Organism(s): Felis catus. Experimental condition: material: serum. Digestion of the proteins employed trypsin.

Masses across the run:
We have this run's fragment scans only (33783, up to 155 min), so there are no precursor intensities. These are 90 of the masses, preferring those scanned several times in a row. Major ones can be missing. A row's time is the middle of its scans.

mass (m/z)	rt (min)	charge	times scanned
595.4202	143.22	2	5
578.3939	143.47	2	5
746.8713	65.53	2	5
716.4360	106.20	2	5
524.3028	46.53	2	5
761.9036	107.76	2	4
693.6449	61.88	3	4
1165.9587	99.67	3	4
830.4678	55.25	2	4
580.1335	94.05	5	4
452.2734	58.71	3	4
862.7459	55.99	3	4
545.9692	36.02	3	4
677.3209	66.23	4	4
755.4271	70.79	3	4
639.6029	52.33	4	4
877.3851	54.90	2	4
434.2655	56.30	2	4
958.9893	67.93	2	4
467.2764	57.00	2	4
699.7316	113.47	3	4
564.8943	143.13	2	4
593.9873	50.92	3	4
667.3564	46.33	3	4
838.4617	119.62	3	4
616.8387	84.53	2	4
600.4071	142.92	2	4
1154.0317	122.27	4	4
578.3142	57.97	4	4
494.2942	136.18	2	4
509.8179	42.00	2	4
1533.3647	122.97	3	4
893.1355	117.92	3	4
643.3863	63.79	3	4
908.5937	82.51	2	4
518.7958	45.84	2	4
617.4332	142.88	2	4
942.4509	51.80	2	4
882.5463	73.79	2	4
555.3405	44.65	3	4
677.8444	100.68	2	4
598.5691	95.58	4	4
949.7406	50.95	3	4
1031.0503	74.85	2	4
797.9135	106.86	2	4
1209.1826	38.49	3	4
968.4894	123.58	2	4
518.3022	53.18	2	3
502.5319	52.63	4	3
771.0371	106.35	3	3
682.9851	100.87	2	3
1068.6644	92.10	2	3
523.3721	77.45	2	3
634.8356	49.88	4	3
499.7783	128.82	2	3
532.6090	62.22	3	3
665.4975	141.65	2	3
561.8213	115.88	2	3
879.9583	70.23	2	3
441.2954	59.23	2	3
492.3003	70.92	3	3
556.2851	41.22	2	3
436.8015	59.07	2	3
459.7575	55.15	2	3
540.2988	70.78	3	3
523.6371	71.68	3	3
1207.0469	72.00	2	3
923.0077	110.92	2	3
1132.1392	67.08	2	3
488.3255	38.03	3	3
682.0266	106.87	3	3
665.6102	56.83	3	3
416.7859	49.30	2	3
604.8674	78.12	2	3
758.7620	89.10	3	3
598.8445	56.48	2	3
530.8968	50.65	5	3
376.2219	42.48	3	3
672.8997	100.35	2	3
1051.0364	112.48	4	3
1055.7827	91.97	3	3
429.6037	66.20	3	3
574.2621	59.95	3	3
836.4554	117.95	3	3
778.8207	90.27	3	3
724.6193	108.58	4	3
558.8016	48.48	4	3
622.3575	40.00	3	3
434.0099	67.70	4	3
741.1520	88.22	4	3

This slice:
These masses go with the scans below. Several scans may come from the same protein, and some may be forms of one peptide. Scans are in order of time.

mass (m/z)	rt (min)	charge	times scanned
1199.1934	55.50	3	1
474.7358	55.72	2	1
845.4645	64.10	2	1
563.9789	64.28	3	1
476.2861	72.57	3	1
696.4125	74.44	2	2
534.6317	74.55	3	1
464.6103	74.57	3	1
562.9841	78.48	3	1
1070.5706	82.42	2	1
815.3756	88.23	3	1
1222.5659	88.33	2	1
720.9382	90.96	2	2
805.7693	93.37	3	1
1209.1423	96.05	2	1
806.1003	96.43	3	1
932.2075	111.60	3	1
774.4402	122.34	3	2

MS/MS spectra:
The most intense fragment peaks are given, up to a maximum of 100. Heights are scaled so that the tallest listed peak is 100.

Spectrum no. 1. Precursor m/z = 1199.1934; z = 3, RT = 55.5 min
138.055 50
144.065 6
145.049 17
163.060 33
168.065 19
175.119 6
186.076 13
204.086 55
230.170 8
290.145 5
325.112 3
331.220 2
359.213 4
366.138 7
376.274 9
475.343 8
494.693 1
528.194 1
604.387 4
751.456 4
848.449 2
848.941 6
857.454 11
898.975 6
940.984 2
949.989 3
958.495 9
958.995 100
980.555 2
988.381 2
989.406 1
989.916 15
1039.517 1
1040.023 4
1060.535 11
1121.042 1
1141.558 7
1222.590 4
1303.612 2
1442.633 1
Best candidate: (+229.16)-ESNSSTQFEVK(+229.16) plus an N-glycan near 1882 Da; its composition is open
Chance of being right: 90%
Peaks accounted for: 958.995 Y1^2+, 204.086 HexNAc oxonium, 138.055 HexNAc fragment oxonium, 168.065 HexNAc-2H2O oxonium, 186.076 HexNAc-H2O oxonium, 857.454 Y0^2+, 1060.535 Y2^2+, 376.274 y1, 230.170 intact tag, 475.343 y2, 366.138 HexHexNAc oxonium, 1141.558 Y3^2+, 144.065 HexNAc fragment oxonium, 359.213 b1, 604.387 y3, 1222.590 Y4^2+, 751.456 y4, 1303.612 Y5^2+, 331.220 a1, 980.555 y6, 528.194 Hex2HexNAc oxonium

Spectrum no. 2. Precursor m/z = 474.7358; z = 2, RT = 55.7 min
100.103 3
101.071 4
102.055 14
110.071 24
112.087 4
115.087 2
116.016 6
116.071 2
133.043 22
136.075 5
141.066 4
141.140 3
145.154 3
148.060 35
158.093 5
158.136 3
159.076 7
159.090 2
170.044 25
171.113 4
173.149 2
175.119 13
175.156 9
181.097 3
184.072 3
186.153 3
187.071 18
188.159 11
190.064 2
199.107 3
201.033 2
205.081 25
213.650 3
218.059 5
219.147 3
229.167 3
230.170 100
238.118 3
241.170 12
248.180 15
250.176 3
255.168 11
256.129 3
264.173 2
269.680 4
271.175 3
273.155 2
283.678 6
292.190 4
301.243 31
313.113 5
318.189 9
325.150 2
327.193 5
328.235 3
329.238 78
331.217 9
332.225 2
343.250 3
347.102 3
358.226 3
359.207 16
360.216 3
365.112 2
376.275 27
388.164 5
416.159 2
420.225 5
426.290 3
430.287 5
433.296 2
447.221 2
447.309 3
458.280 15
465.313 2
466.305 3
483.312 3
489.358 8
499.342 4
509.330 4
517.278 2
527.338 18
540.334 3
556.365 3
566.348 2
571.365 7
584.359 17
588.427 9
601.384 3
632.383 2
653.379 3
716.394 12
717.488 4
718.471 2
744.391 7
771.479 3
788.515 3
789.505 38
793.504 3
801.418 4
Best candidate: (+229.16)-VPTGC(+57.02)GE
Chance of being right: 98%
Peaks accounted for: 230.170 intact tag, 329.238 b1, 148.060 y1, 301.243 a1, 205.081 y2, 133.043 immonium C(cam), 187.071 y2-H2O, 527.338 b3, 584.359 b4, 102.055 immonium E, 716.394 a5, 744.391 b5, 509.330 b3-H2O, 801.418 b6, 499.342 a3, 556.365 a4, 426.290 b2, 238.118 PTG-H2O internal, 347.102 y3-H2O, 256.129 PTG internal, 365.112 y3, 566.348 b4-H2O, 416.159 PTGC(+57.02) internal

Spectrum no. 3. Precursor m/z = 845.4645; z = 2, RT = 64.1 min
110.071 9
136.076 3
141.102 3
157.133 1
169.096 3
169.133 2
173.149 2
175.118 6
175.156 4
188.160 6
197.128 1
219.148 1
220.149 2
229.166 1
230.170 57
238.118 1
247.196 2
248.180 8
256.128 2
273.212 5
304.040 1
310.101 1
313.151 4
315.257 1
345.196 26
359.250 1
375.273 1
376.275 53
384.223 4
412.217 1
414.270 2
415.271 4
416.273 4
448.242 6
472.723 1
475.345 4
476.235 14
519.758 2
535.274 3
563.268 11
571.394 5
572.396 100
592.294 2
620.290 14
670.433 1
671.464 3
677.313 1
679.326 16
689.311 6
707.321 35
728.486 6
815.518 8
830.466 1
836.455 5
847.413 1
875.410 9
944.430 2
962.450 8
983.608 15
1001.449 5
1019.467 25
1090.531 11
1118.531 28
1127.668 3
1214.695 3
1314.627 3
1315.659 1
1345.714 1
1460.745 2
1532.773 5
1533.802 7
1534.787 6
Best candidate: (+229.16)-DMSGSPASGVPVK(+229.16)
Chance of being right: 99%
Peaks accounted for: 572.396 y3, 230.170 intact tag, 376.275 y1, 707.321 b5, 1118.531 b10, 345.196 b1, 1019.467 b9, 679.326 a5, 983.608 y8, 476.235 b2, 620.290 b4, 1090.531 a10, 563.268 b3, 875.410 b7, 962.450 b8, 815.518 y6, 448.242 a2, 689.311 b5-H2O, 728.486 y5, 836.455 precursor-H2O^2+, 1001.449 b9-H2O, 313.151 GSPA internal, 475.345 y2, 671.464 y4, 535.274 a3, 169.096 PA internal, 1214.695 y11, 1127.668 y10, 141.102 PA-CO internal, 256.128 SPA internal, 592.294 a4, 169.133 VP-CO internal, 944.430 b8-H2O, 847.413 a7, 359.250 y1-NH3, 238.118 SPA-H2O internal, 197.128 VP internal, 412.217 PASGV internal

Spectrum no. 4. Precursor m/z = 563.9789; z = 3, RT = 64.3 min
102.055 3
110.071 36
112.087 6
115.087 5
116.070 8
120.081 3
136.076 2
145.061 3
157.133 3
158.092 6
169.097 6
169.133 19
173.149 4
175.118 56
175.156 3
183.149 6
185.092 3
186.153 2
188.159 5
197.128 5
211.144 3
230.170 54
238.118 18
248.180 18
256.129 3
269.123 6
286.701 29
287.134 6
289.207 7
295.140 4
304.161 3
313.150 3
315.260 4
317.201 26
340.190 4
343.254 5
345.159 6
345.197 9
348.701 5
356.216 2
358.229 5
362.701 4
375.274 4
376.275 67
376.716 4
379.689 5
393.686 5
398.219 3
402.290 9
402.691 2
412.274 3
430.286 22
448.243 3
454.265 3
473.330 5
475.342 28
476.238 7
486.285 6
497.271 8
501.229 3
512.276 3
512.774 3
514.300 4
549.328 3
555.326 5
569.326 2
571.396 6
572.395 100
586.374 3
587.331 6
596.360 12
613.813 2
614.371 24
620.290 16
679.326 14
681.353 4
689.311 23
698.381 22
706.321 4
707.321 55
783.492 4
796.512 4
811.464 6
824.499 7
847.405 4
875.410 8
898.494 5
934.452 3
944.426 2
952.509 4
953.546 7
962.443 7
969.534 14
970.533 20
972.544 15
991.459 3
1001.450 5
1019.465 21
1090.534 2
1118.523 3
Same neutral mass as scan 3, at another charge and at about the same time. Recurring here: scan 3's b5, b7, b8, b9, b10, y1, y2 and y3.
Best candidate: (+229.16)-DMSGSPASGVPVK(+229.16)
Chance of being right: 99%
Peaks accounted for: 572.395 y3, 376.275 y1, 707.321 b5, 230.170 intact tag, 286.701 y3^2+, 475.342 y2, 317.201 a1, 689.311 b5-H2O, 1019.465 b9, 238.118 SPA-H2O internal, 620.290 b4, 679.326 a5, 345.197 b1, 875.410 b7, 476.238 b2, 962.443 b8, 555.326 y10-H2O^2+, 1001.450 b9-H2O, 313.150 GSPA internal, 256.129 SPA internal, 448.243 a2, 1118.523 b10, 934.452 a8, 944.426 b8-H2O, 1090.534 a10

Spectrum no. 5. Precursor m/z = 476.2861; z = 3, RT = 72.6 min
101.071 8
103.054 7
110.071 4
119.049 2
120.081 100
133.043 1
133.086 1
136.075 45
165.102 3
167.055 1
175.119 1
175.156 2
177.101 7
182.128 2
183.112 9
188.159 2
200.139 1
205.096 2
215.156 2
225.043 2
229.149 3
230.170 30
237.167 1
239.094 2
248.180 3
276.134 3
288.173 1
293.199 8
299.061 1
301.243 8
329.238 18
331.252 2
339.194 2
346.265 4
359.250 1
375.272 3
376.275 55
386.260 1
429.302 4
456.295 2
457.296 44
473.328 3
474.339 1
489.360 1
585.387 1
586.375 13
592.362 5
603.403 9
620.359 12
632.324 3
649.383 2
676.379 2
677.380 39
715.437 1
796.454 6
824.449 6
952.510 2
Best candidate: (+229.16)-VQYGFQVK(+229.16)
Chance of being right: 99%
Peaks accounted for: 120.081 immonium F, 376.275 y1, 136.075 immonium Y, 457.296 b2, 677.380 b4, 230.170 intact tag, 329.238 b1, 586.375 y3-NH3, 620.359 b3, 603.403 y3, 301.243 a1, 101.071 immonium Q, 177.101 GF-CO internal, 824.449 b5, 796.454 a5, 592.362 a3, 429.302 a2, 276.134 FQ internal, 952.510 b6, 205.096 GF internal, 649.383 a4, 585.387 y3-H2O, 359.250 y1-NH3

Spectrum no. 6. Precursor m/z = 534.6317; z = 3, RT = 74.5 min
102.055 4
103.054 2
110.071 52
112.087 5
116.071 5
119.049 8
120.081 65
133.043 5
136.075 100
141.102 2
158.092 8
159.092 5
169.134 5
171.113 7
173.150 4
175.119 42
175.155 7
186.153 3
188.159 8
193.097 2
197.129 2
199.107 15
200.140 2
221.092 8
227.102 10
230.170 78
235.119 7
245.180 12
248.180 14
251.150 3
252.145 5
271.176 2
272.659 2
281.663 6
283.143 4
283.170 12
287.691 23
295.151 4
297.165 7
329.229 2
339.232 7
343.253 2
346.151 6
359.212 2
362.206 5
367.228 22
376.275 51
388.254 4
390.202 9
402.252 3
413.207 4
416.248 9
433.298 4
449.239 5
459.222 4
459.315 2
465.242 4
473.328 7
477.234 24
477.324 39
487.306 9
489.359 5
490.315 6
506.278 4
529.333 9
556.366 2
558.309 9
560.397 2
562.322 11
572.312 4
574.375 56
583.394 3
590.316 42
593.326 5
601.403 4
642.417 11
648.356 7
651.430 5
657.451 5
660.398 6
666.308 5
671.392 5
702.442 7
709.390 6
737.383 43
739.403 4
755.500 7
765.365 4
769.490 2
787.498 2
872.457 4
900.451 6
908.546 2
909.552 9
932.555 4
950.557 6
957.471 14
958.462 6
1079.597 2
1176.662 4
Best candidate: (+229.16)-C(+57.02)SIFYGAPTK(+229.16)
Chance of being right: 99%
Peaks accounted for: 136.075 immonium Y, 230.170 intact tag, 120.081 immonium F, 574.375 y3, 376.275 y1, 737.383 b4, 590.316 b3, 477.324 y2, 477.234 b2, 287.691 y3^2+, 199.107 PT internal, 957.471 b6, 562.322 a3, 390.202 b1, 221.092 YG internal, 171.113 PT-CO internal, 702.442 y5, 709.390 a4, 900.451 b5, 362.206 a1, 133.043 immonium C(cam), 449.239 a2, 572.312 b3-H2O, 459.222 b2-H2O, 872.457 a5, 556.366 y3-H2O, 193.097 YG-CO internal, 459.315 y2-H2O

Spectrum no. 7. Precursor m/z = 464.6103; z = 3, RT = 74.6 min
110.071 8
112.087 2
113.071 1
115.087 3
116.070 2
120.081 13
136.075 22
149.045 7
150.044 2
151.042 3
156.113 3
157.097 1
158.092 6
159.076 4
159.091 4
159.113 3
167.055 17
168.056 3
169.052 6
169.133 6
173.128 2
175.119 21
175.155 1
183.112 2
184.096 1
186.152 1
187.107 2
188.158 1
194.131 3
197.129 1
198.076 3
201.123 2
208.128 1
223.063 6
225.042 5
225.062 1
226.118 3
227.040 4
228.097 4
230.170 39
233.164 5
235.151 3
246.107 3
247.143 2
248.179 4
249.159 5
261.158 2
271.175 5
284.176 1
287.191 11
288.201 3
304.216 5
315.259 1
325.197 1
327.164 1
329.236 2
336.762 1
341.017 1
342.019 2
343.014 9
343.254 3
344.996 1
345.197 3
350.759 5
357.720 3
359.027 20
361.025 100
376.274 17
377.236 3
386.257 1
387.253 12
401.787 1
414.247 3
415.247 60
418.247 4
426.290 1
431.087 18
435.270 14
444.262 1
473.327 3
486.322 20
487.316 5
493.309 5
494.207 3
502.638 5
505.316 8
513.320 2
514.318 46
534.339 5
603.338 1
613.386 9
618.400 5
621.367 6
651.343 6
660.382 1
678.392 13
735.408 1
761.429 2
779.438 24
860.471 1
Best candidate: (+229.16)-GQVVTGSVFLR
Chance of being right: 99%
Peaks accounted for: 415.247 b2, 514.318 b3, 230.170 intact tag, 779.438 y7, 175.119 y1, 486.322 a3, 435.270 y3, 678.392 y6, 120.081 immonium F, 387.253 a2, 287.191 b1, 613.386 b4, 621.367 y5, 158.092 y1-NH3, 271.175 y2-NH3, 534.339 y4, 228.097 TGS-H2O internal, 418.247 y3-NH3, 246.107 TGS internal, 288.201 y2, 112.087 immonium R-NH3, 761.429 y7-H2O, 660.382 y6-H2O

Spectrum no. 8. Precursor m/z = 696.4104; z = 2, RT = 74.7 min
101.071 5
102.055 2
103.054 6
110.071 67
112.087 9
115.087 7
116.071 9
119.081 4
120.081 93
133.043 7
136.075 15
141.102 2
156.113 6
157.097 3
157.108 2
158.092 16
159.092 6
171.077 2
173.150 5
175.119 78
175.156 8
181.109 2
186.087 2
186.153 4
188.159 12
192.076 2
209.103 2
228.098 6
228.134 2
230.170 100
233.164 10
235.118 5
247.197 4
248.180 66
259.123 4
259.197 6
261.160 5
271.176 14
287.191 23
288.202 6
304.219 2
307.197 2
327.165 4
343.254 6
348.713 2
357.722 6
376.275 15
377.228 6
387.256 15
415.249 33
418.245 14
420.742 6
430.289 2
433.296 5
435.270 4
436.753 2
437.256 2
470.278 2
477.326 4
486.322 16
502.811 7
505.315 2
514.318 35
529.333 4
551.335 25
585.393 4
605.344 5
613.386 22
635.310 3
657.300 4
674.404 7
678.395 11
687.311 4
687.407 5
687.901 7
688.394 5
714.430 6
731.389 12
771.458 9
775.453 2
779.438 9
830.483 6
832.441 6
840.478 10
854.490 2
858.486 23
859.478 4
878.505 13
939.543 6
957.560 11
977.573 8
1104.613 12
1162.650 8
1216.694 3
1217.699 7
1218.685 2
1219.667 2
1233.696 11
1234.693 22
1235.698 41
Same neutral mass as scan 7, in a different charge state and at about the same time. Shared peaks include scan 7's b2, b3, b4, y1, y2, y3, y6 and y7.
Best candidate: (+229.16)-GQVVTGSVFLR
Chance of being right: 99%
Peaks accounted for: 230.170 intact tag, 120.081 immonium F, 175.119 y1, 514.318 b3, 415.249 b2, 858.486 b7, 287.191 b1, 613.386 b4, 486.322 a3, 158.092 y1-NH3, 387.256 a2, 418.245 y3-NH3, 271.176 y2-NH3, 878.505 y8, 1104.613 b9, 957.560 b8, 678.395 y6, 840.478 b7-H2O, 233.164 FL-CO internal, 779.438 y7, 112.087 immonium R-NH3, 771.458 b6, 977.573 y9, 1217.699 b10, 687.901 precursor-NH3^2+, 259.197 a1, 714.430 b5, 939.543 b8-H2O, 288.202 y2, 101.071 immonium Q, 261.160 FL internal, 687.407 precursor-H2O^2+, 585.393 a4, 435.270 y3, 157.108 y1-H2O, 228.134 QV internal

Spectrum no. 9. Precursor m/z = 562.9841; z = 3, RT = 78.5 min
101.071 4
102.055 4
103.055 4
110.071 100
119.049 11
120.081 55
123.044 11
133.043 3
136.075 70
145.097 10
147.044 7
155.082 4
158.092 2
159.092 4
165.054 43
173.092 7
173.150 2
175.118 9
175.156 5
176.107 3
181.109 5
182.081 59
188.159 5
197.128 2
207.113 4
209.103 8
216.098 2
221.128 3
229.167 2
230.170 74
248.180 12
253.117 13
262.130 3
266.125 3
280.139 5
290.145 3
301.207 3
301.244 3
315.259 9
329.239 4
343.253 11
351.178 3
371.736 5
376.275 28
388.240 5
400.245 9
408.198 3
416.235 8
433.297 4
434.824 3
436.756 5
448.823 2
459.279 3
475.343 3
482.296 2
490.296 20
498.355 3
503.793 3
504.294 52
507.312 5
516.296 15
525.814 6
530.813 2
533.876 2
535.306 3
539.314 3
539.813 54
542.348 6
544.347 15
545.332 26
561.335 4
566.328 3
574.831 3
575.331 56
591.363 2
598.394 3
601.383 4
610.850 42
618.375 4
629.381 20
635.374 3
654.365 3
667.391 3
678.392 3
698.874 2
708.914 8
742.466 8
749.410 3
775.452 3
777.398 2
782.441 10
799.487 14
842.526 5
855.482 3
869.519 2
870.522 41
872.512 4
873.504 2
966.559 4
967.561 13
Best candidate: (+229.16)-ASAGILGAHAAAITAY
Chance of being right: 99%
Peaks accounted for: 110.071 immonium H, 230.170 intact tag, 136.075 immonium Y, 182.081 y1, 575.331 b11^2+, 539.813 b10^2+, 504.294 b9^2+, 610.850 b12^2+, 870.522 b8, 629.381 b5, 516.296 b4, 799.487 b7, 253.117 y2, 145.097 TA-CO internal, 708.914 b14-H2O^2+, 209.103 AH internal, 742.466 b6, 173.092 TA internal, 842.526 a8, 280.139 AHA internal, 181.109 AH-CO internal, 388.240 b2, 601.383 a5, 155.082 TA-H2O internal, 266.125 GAH internal, 351.178 AHAA internal, 459.279 b3, 566.328 b11-H2O^2+, 667.391 b13^2+, 301.207 b1, 530.813 b10-H2O^2+, 216.098 SAG internal

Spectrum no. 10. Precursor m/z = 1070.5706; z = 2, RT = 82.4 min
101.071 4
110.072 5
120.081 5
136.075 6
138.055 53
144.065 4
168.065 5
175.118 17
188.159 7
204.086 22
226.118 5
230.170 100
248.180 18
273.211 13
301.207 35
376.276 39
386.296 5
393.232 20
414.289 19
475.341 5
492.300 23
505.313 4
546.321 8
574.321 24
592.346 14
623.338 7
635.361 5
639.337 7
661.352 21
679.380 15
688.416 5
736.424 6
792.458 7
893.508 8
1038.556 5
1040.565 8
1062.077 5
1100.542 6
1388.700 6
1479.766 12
Best candidate: (+229.16)-ALC(+57.02)SPQVDFTLSSEK(+229.16)
Chance of being right: 99%
Peaks accounted for: 230.170 intact tag, 376.276 y1, 301.207 b1, 574.321 b3, 661.352 b4, 414.289 b2, 679.380 y4, 592.346 y3, 273.211 a1, 1479.766 y11, 893.508 y6, 1040.565 y7, 546.321 a3, 792.458 y5, 1100.542 b8, 226.118 PQ internal, 120.081 immonium F, 1062.077 precursor-NH3^2+, 386.296 a2, 505.313 y2, 101.071 immonium Q

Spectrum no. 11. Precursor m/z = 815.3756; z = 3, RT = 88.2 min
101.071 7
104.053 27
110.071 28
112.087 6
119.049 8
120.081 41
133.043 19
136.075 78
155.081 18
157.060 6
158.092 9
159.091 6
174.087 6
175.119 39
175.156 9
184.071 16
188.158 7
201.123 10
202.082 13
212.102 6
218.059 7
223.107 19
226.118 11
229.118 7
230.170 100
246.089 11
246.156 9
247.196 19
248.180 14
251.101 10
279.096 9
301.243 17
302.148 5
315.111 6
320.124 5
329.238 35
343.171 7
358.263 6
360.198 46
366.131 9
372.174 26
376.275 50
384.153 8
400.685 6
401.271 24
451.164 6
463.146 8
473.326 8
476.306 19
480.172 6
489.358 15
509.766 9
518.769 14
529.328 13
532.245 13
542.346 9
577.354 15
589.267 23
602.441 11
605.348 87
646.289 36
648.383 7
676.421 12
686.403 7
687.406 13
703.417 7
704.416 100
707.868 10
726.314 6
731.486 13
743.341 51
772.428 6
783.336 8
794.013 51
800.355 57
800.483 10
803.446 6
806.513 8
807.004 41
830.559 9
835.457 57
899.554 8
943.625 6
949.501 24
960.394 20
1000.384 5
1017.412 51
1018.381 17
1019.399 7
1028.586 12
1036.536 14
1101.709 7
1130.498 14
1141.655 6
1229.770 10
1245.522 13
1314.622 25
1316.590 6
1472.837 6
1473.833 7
Best candidate: (+229.16)-VFEVMNSYDLGC(+57.02)GPGGGDNAR
Chance of being right: 99%
Peaks accounted for: 230.170 intact tag, 704.416 b4, 605.348 b3, 136.075 immonium Y, 800.355 y9, 835.457 b5, 1017.412 y11, 743.341 y8, 360.198 y3, 120.081 immonium F, 175.119 y1, 646.289 y7, 329.238 b1, 104.053 immonium M, 372.174 y8^2+, 1314.622 b9, 949.501 b6, 589.267 y6, 960.394 y10, 223.107 SY-CO internal, 133.043 immonium C(cam), 476.306 b2, 155.081 GP internal, 301.243 a1, 184.071 NS-H2O internal, 577.354 a3, 1130.498 y12, 1036.536 b7, 532.245 y5, 1245.522 y13, 202.082 NS internal, 676.421 a4, 246.089 MN internal, 201.123 EV-CO internal, 251.101 SY internal, 279.096 YD internal, 366.131 SYD internal, 158.092 y1-NH3, 246.156 y2, 384.153 PGGGD internal, 783.336 y9-NH3, 343.171 y3-NH3, 229.118 EV internal, 686.403 b4-H2O, 218.059 GC(+57.02) internal, 400.685 y9^2+, 212.102 GPG internal, 315.111 C(+57.02)GP internal, 480.172 NSYD internal, 174.087 NS-CO internal, 112.087 immonium R-NH3, 726.314 y8-NH3, 1000.384 y11-NH3

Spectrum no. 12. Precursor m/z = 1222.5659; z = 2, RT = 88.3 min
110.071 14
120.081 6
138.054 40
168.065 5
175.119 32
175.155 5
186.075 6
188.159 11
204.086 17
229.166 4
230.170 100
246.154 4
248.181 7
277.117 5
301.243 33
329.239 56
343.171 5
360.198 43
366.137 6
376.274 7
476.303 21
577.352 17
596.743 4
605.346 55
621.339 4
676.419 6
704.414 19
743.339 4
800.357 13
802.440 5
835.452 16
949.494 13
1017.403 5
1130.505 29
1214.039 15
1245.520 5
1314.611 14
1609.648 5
The same neutral mass as scan 11, in a different charge state and at about the same time. Recurring here: that scan's y1, y2, y3, y8, y9, y11, y12 and y13.
Best candidate: (+229.16)-VFEVMNSYDLGC(+57.02)GPGGGDNAR
Chance of being right: 99%
Peaks accounted for: 230.170 intact tag, 329.239 b1, 605.346 b3, 360.198 y3, 301.243 a1, 175.119 y1, 1130.505 y12, 476.303 b2, 704.414 b4, 577.352 a3, 835.452 b5, 1214.039 precursor-NH3^2+, 1314.611 b9, 800.357 y9, 949.494 b6, 120.081 immonium F, 676.419 a4, 1017.403 y11, 1245.520 y13, 1609.648 y16, 343.171 y3-NH3, 277.117 FE internal, 246.154 y2, 743.339 y8

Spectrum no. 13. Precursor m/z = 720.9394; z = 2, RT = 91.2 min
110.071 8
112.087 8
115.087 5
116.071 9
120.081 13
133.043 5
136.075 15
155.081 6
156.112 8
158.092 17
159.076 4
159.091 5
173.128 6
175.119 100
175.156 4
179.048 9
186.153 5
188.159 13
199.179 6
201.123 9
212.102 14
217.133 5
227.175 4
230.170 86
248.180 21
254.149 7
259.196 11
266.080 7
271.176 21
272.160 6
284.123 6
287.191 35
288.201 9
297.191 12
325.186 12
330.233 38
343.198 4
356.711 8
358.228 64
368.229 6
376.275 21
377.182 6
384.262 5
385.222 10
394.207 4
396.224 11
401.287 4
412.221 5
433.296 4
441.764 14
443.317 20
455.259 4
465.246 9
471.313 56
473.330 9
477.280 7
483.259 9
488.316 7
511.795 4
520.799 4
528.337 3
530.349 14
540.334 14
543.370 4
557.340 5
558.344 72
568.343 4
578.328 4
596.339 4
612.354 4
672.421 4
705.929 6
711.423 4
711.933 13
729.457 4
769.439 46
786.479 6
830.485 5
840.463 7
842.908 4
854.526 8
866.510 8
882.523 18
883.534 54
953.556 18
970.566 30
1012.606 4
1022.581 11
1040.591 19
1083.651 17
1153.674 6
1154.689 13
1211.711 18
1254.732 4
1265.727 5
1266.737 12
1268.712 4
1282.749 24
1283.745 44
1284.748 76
Best candidate: (+229.16)-GALSPGGLASLLR
Chance of being right: 99%
Peaks accounted for: 175.119 y1, 230.170 intact tag, 558.344 b4, 358.228 b2, 471.313 b3, 883.534 y9, 769.439 b7, 330.233 a2, 287.191 b1, 970.566 y10, 271.176 y2-NH3, 443.317 a3, 1040.591 b10, 882.523 b8, 953.556 b9, 1083.651 y11, 158.092 y1-NH3, 212.102 PGG internal, 540.334 b4-H2O, 530.349 a4, 711.933 precursor-H2O^2+, 1154.689 y12, 325.186 PGGL internal, 1022.581 b10-H2O, 259.196 a1, 396.224 PGGLA internal, 201.123 LS internal, 288.201 y2, 112.087 immonium R-NH3, 854.526 a8, 866.510 y9-NH3, 254.149 ALS-H2O internal, 488.316 y4, 155.081 PG internal, 1153.674 b11, 786.479 y8, 173.128 LS-CO internal, 199.179 LL-CO internal, 272.160 ALS internal, 384.262 y3-NH3, 401.287 y3, 227.175 LL internal, 729.457 y7, 159.076 AS internal

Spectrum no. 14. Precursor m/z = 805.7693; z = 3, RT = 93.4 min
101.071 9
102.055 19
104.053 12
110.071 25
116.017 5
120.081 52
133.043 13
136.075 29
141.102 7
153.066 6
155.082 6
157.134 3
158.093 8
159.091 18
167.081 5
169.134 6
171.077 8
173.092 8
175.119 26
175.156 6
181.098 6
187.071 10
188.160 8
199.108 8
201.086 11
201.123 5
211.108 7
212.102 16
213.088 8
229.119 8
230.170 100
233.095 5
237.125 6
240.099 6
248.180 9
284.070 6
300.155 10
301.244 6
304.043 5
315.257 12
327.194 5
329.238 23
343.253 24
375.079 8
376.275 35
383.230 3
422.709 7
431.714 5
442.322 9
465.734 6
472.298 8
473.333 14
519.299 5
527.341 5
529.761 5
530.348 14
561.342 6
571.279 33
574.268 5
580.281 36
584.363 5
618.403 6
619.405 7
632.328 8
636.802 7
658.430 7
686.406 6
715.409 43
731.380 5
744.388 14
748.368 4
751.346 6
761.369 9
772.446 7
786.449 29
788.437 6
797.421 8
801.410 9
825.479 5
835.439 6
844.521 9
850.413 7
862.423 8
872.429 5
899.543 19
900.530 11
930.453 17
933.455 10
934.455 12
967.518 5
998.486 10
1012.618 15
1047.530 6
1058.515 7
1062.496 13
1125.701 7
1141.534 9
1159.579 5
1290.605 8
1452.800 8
Relative to scan 2, this peptide measures about 1466.83 Da heavier. Shared peaks include scan 2's b1, b3, b4, b5 and b6.
Best candidate: (+229.16)-VPTGC(+57.02)GEQTMILLAPTLAASR
Chance of being right: 99%
Peaks accounted for: 230.170 intact tag, 715.409 y7, 786.449 y8, 175.119 y1, 329.238 b1, 899.543 y9, 102.055 immonium E, 930.453 b7, 1012.618 y10, 744.388 b5, 133.043 immonium C(cam), 104.053 immonium M, 1141.534 b9-H2O, 101.071 immonium Q, 801.410 b6, 158.093 y1-NH3, 1290.605 b10, 1058.515 b8, 1125.701 y11, 301.244 a1, 584.363 b4, 527.341 b3, 1159.579 b9, 383.230 LAPT internal

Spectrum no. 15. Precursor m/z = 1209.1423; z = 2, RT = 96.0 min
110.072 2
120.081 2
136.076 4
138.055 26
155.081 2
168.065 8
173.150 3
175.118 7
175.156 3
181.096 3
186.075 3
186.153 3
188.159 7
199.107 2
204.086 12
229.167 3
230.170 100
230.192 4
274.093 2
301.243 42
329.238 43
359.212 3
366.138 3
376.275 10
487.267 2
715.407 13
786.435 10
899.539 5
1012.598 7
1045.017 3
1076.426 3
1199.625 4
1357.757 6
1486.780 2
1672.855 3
Best candidate: (+229.16)-VPTGC(+57.02)GEQ(+0.98)TMILLAPTLAASR selected as M+1
Chance of being right: 65%
Alternative assignments: (+229.16)-VPTGC(+57.02)GEQTMILLAPTLAASR selected as M+2, probability 15%
The 1 Da shift has two readings: isotope or deamidation.
Peaks accounted for (best match): 230.170 intact tag, 329.238 b1, 301.243 a1, 715.407 y7, 786.435 y8, 175.118 y1, 1012.598 y10, 899.539 y9, 1199.625 precursor-H2O^2+

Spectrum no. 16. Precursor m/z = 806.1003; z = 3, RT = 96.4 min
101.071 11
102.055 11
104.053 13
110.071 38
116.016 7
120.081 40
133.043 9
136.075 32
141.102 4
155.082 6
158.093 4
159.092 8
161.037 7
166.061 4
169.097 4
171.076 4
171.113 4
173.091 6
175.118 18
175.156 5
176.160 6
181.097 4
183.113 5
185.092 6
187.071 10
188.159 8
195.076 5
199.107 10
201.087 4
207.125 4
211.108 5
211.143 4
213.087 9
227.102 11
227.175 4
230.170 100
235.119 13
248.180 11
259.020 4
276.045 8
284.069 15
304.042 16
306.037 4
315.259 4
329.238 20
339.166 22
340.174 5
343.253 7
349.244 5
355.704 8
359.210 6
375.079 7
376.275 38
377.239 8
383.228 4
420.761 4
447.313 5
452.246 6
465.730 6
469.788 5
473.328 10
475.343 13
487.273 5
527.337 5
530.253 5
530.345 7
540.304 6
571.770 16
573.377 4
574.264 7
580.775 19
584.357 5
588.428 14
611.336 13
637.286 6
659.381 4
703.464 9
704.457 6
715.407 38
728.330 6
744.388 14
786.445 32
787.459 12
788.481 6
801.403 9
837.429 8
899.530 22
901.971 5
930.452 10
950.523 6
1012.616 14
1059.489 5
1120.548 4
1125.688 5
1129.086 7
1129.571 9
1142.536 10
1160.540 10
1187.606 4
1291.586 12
Against scan 14, this peptide measures about 0.99 Da heavier. The peaks in common include scan 14's b6, b7, y1, y7, y8, y9, y10 and y11. Shifted by that mass: scan 14's b8 to 1059.489, b10 to 1291.586.
Best candidate: (+229.16)-VPTGC(+57.02)GEQ(+0.98)TMILLAPTLAASR
Chance of being right: 99%
Peaks accounted for: 230.170 intact tag, 715.407 y7, 786.445 y8, 899.530 y9, 329.238 b1, 175.118 y1, 744.388 b5, 1012.616 y10, 104.053 immonium M, 1291.586 b10, 102.055 immonium E, 930.452 b7, 1142.536 b9-H2O, 1160.540 b9, 133.043 immonium C(cam), 801.403 b6, 584.357 b4, 527.337 b3, 1059.489 b8, 1125.688 y11, 383.228 LAPT internal, 158.093 y1-NH3

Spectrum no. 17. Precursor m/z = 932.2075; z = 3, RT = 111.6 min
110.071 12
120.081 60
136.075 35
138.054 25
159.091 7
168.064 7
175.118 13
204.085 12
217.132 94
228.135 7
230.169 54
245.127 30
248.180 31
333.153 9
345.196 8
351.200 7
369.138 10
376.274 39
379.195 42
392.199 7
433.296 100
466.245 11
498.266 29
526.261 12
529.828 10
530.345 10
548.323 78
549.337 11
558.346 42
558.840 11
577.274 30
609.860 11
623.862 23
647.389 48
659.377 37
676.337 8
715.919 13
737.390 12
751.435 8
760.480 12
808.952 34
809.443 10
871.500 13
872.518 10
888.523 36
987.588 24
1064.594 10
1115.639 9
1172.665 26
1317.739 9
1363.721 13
Best candidate: (+229.16)-DK(+229.16)VGLSGMAIADITLLSGFSALR selected as M+1
Chance of being right: 99%
Peaks accounted for: 120.081 immonium F, 230.169 intact tag, 558.346 b7^2+, 659.377 b9^2+, 808.952 b12^2+, 623.862 b8^2+, 715.919 b10^2+, 1363.721 y13, 175.118 y1, 737.390 y7, 549.337 b7-H2O^2+, 1064.594 y10, 529.828 b6^2+, 1317.739 b9, 751.435 b11^2+, 345.196 b1

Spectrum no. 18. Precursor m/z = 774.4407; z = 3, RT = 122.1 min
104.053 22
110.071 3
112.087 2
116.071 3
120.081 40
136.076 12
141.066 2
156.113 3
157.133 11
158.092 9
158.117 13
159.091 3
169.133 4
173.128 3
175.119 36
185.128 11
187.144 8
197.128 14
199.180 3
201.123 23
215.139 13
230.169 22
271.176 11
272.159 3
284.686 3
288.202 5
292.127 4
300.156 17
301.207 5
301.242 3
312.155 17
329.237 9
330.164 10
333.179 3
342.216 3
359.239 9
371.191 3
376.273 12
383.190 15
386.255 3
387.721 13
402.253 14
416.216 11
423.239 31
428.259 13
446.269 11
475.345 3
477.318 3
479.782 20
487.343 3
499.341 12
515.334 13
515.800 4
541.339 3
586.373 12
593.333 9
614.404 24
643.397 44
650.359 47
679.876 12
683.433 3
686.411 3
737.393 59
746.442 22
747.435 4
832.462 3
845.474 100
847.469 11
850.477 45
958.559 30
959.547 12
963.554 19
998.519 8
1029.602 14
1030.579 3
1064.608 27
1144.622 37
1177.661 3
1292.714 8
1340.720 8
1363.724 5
Best candidate: (+229.16)-VGLSGMAIADITLLSGFSALR
Chance of being right: 99%
Peaks accounted for: 845.474 b7, 737.393 y7, 650.359 y6, 850.477 y8, 643.397 b5, 120.081 immonium F, 1144.622 b10, 175.119 y1, 958.559 b8, 1064.608 y10, 201.123 LS internal, 230.169 intact tag, 104.053 immonium M, 963.554 y9, 300.156 IAD internal, 312.155 DIT-H2O internal, 1029.602 b9, 197.128 IT-H2O internal, 428.259 y4-H2O, 215.139 IT internal, 586.373 b4, 499.341 b3, 185.128 AI internal, 446.269 y4, 271.176 y2-NH3, 157.133 AI-CO internal, 330.164 DIT internal, 329.237 b1, 359.239 y3, 158.092 y1-NH3, 593.333 y5, 1292.714 y12, 1340.720 b12-H2O, 187.144 IT-CO internal, 288.202 y2, 292.127 SGF internal, 301.242 a1, 173.128 LS-CO internal, 832.462 y8-H2O, 371.191 AIAD internal, 386.255 b2, 342.216 y3-NH3, 272.159 SAL internal, 112.087 immonium R-NH3

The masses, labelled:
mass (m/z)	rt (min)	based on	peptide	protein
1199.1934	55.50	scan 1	(+229.16)-ESNSSTQFEVK(+229.16) plus an N-glycan near 1882 Da; its composition is open	C4a anaphylatoxin (A0ABI7YU38)
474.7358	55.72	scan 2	(+229.16)-VPTGC(+57.02)GE	C4a anaphylatoxin (A0ABI7YU38)
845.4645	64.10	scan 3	(+229.16)-DMSGSPASGVPVK(+229.16)	C4a anaphylatoxin (A0ABI7YU38)
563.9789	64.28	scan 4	(+229.16)-DMSGSPASGVPVK(+229.16)	C4a anaphylatoxin (A0ABI7YU38)
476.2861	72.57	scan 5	(+229.16)-VQYGFQVK(+229.16)	C4a anaphylatoxin (A0ABI7YU38)
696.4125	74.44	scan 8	(+229.16)-GQVVTGSVFLR	C4a anaphylatoxin (A0ABI7YU38)
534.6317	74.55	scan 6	(+229.16)-C(+57.02)SIFYGAPTK(+229.16)	C4a anaphylatoxin (A0ABI7YU38)
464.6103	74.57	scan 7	(+229.16)-GQVVTGSVFLR	C4a anaphylatoxin (A0ABI7YU38)
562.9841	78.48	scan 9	(+229.16)-ASAGILGAHAAAITAY	C4a anaphylatoxin (A0ABI7YU38)
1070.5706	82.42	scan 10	(+229.16)-ALC(+57.02)SPQVDFTLSSEK(+229.16)	C4a anaphylatoxin (A0ABI7YU38)
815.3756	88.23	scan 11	(+229.16)-VFEVMNSYDLGC(+57.02)GPGGGDNAR	C4a anaphylatoxin (A0ABI7YU38)
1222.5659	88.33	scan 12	(+229.16)-VFEVMNSYDLGC(+57.02)GPGGGDNAR	C4a anaphylatoxin (A0ABI7YU38)
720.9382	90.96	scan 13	(+229.16)-GALSPGGLASLLR	C4a anaphylatoxin (A0ABI7YU38)
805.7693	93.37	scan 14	(+229.16)-VPTGC(+57.02)GEQTMILLAPTLAASR	C4a anaphylatoxin (A0ABI7YU38)
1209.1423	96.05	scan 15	(+229.16)-VPTGC(+57.02)GEQ(+0.98)TMILLAPTLAASR selected as M+1 (uncertain)	C4a anaphylatoxin (A0ABI7YU38)
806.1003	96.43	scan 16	(+229.16)-VPTGC(+57.02)GEQ(+0.98)TMILLAPTLAASR	C4a anaphylatoxin (A0ABI7YU38)
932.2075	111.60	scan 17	(+229.16)-DK(+229.16)VGLSGMAIADITLLSGFSALR selected as M+1	C4a anaphylatoxin (A0ABI7YU38)
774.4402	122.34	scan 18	(+229.16)-VGLSGMAIADITLLSGFSALR	C4a anaphylatoxin (A0ABI7YU38)

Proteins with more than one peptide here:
- Scans 1, 2, 3, 4, 5, 6, 7, 8, 9, 10, 11, 12, 13, 14, 15, 16, 17 and 18: 13 peptides of C4a anaphylatoxin (A0ABI7YU38). These scans cover residues 154-164, 171-185, 329-339, 497-509, 728-748, 1097-1130, 1287-1302, 1580-1602, 1670-1679 and 1727-1734 of its 1848 residues.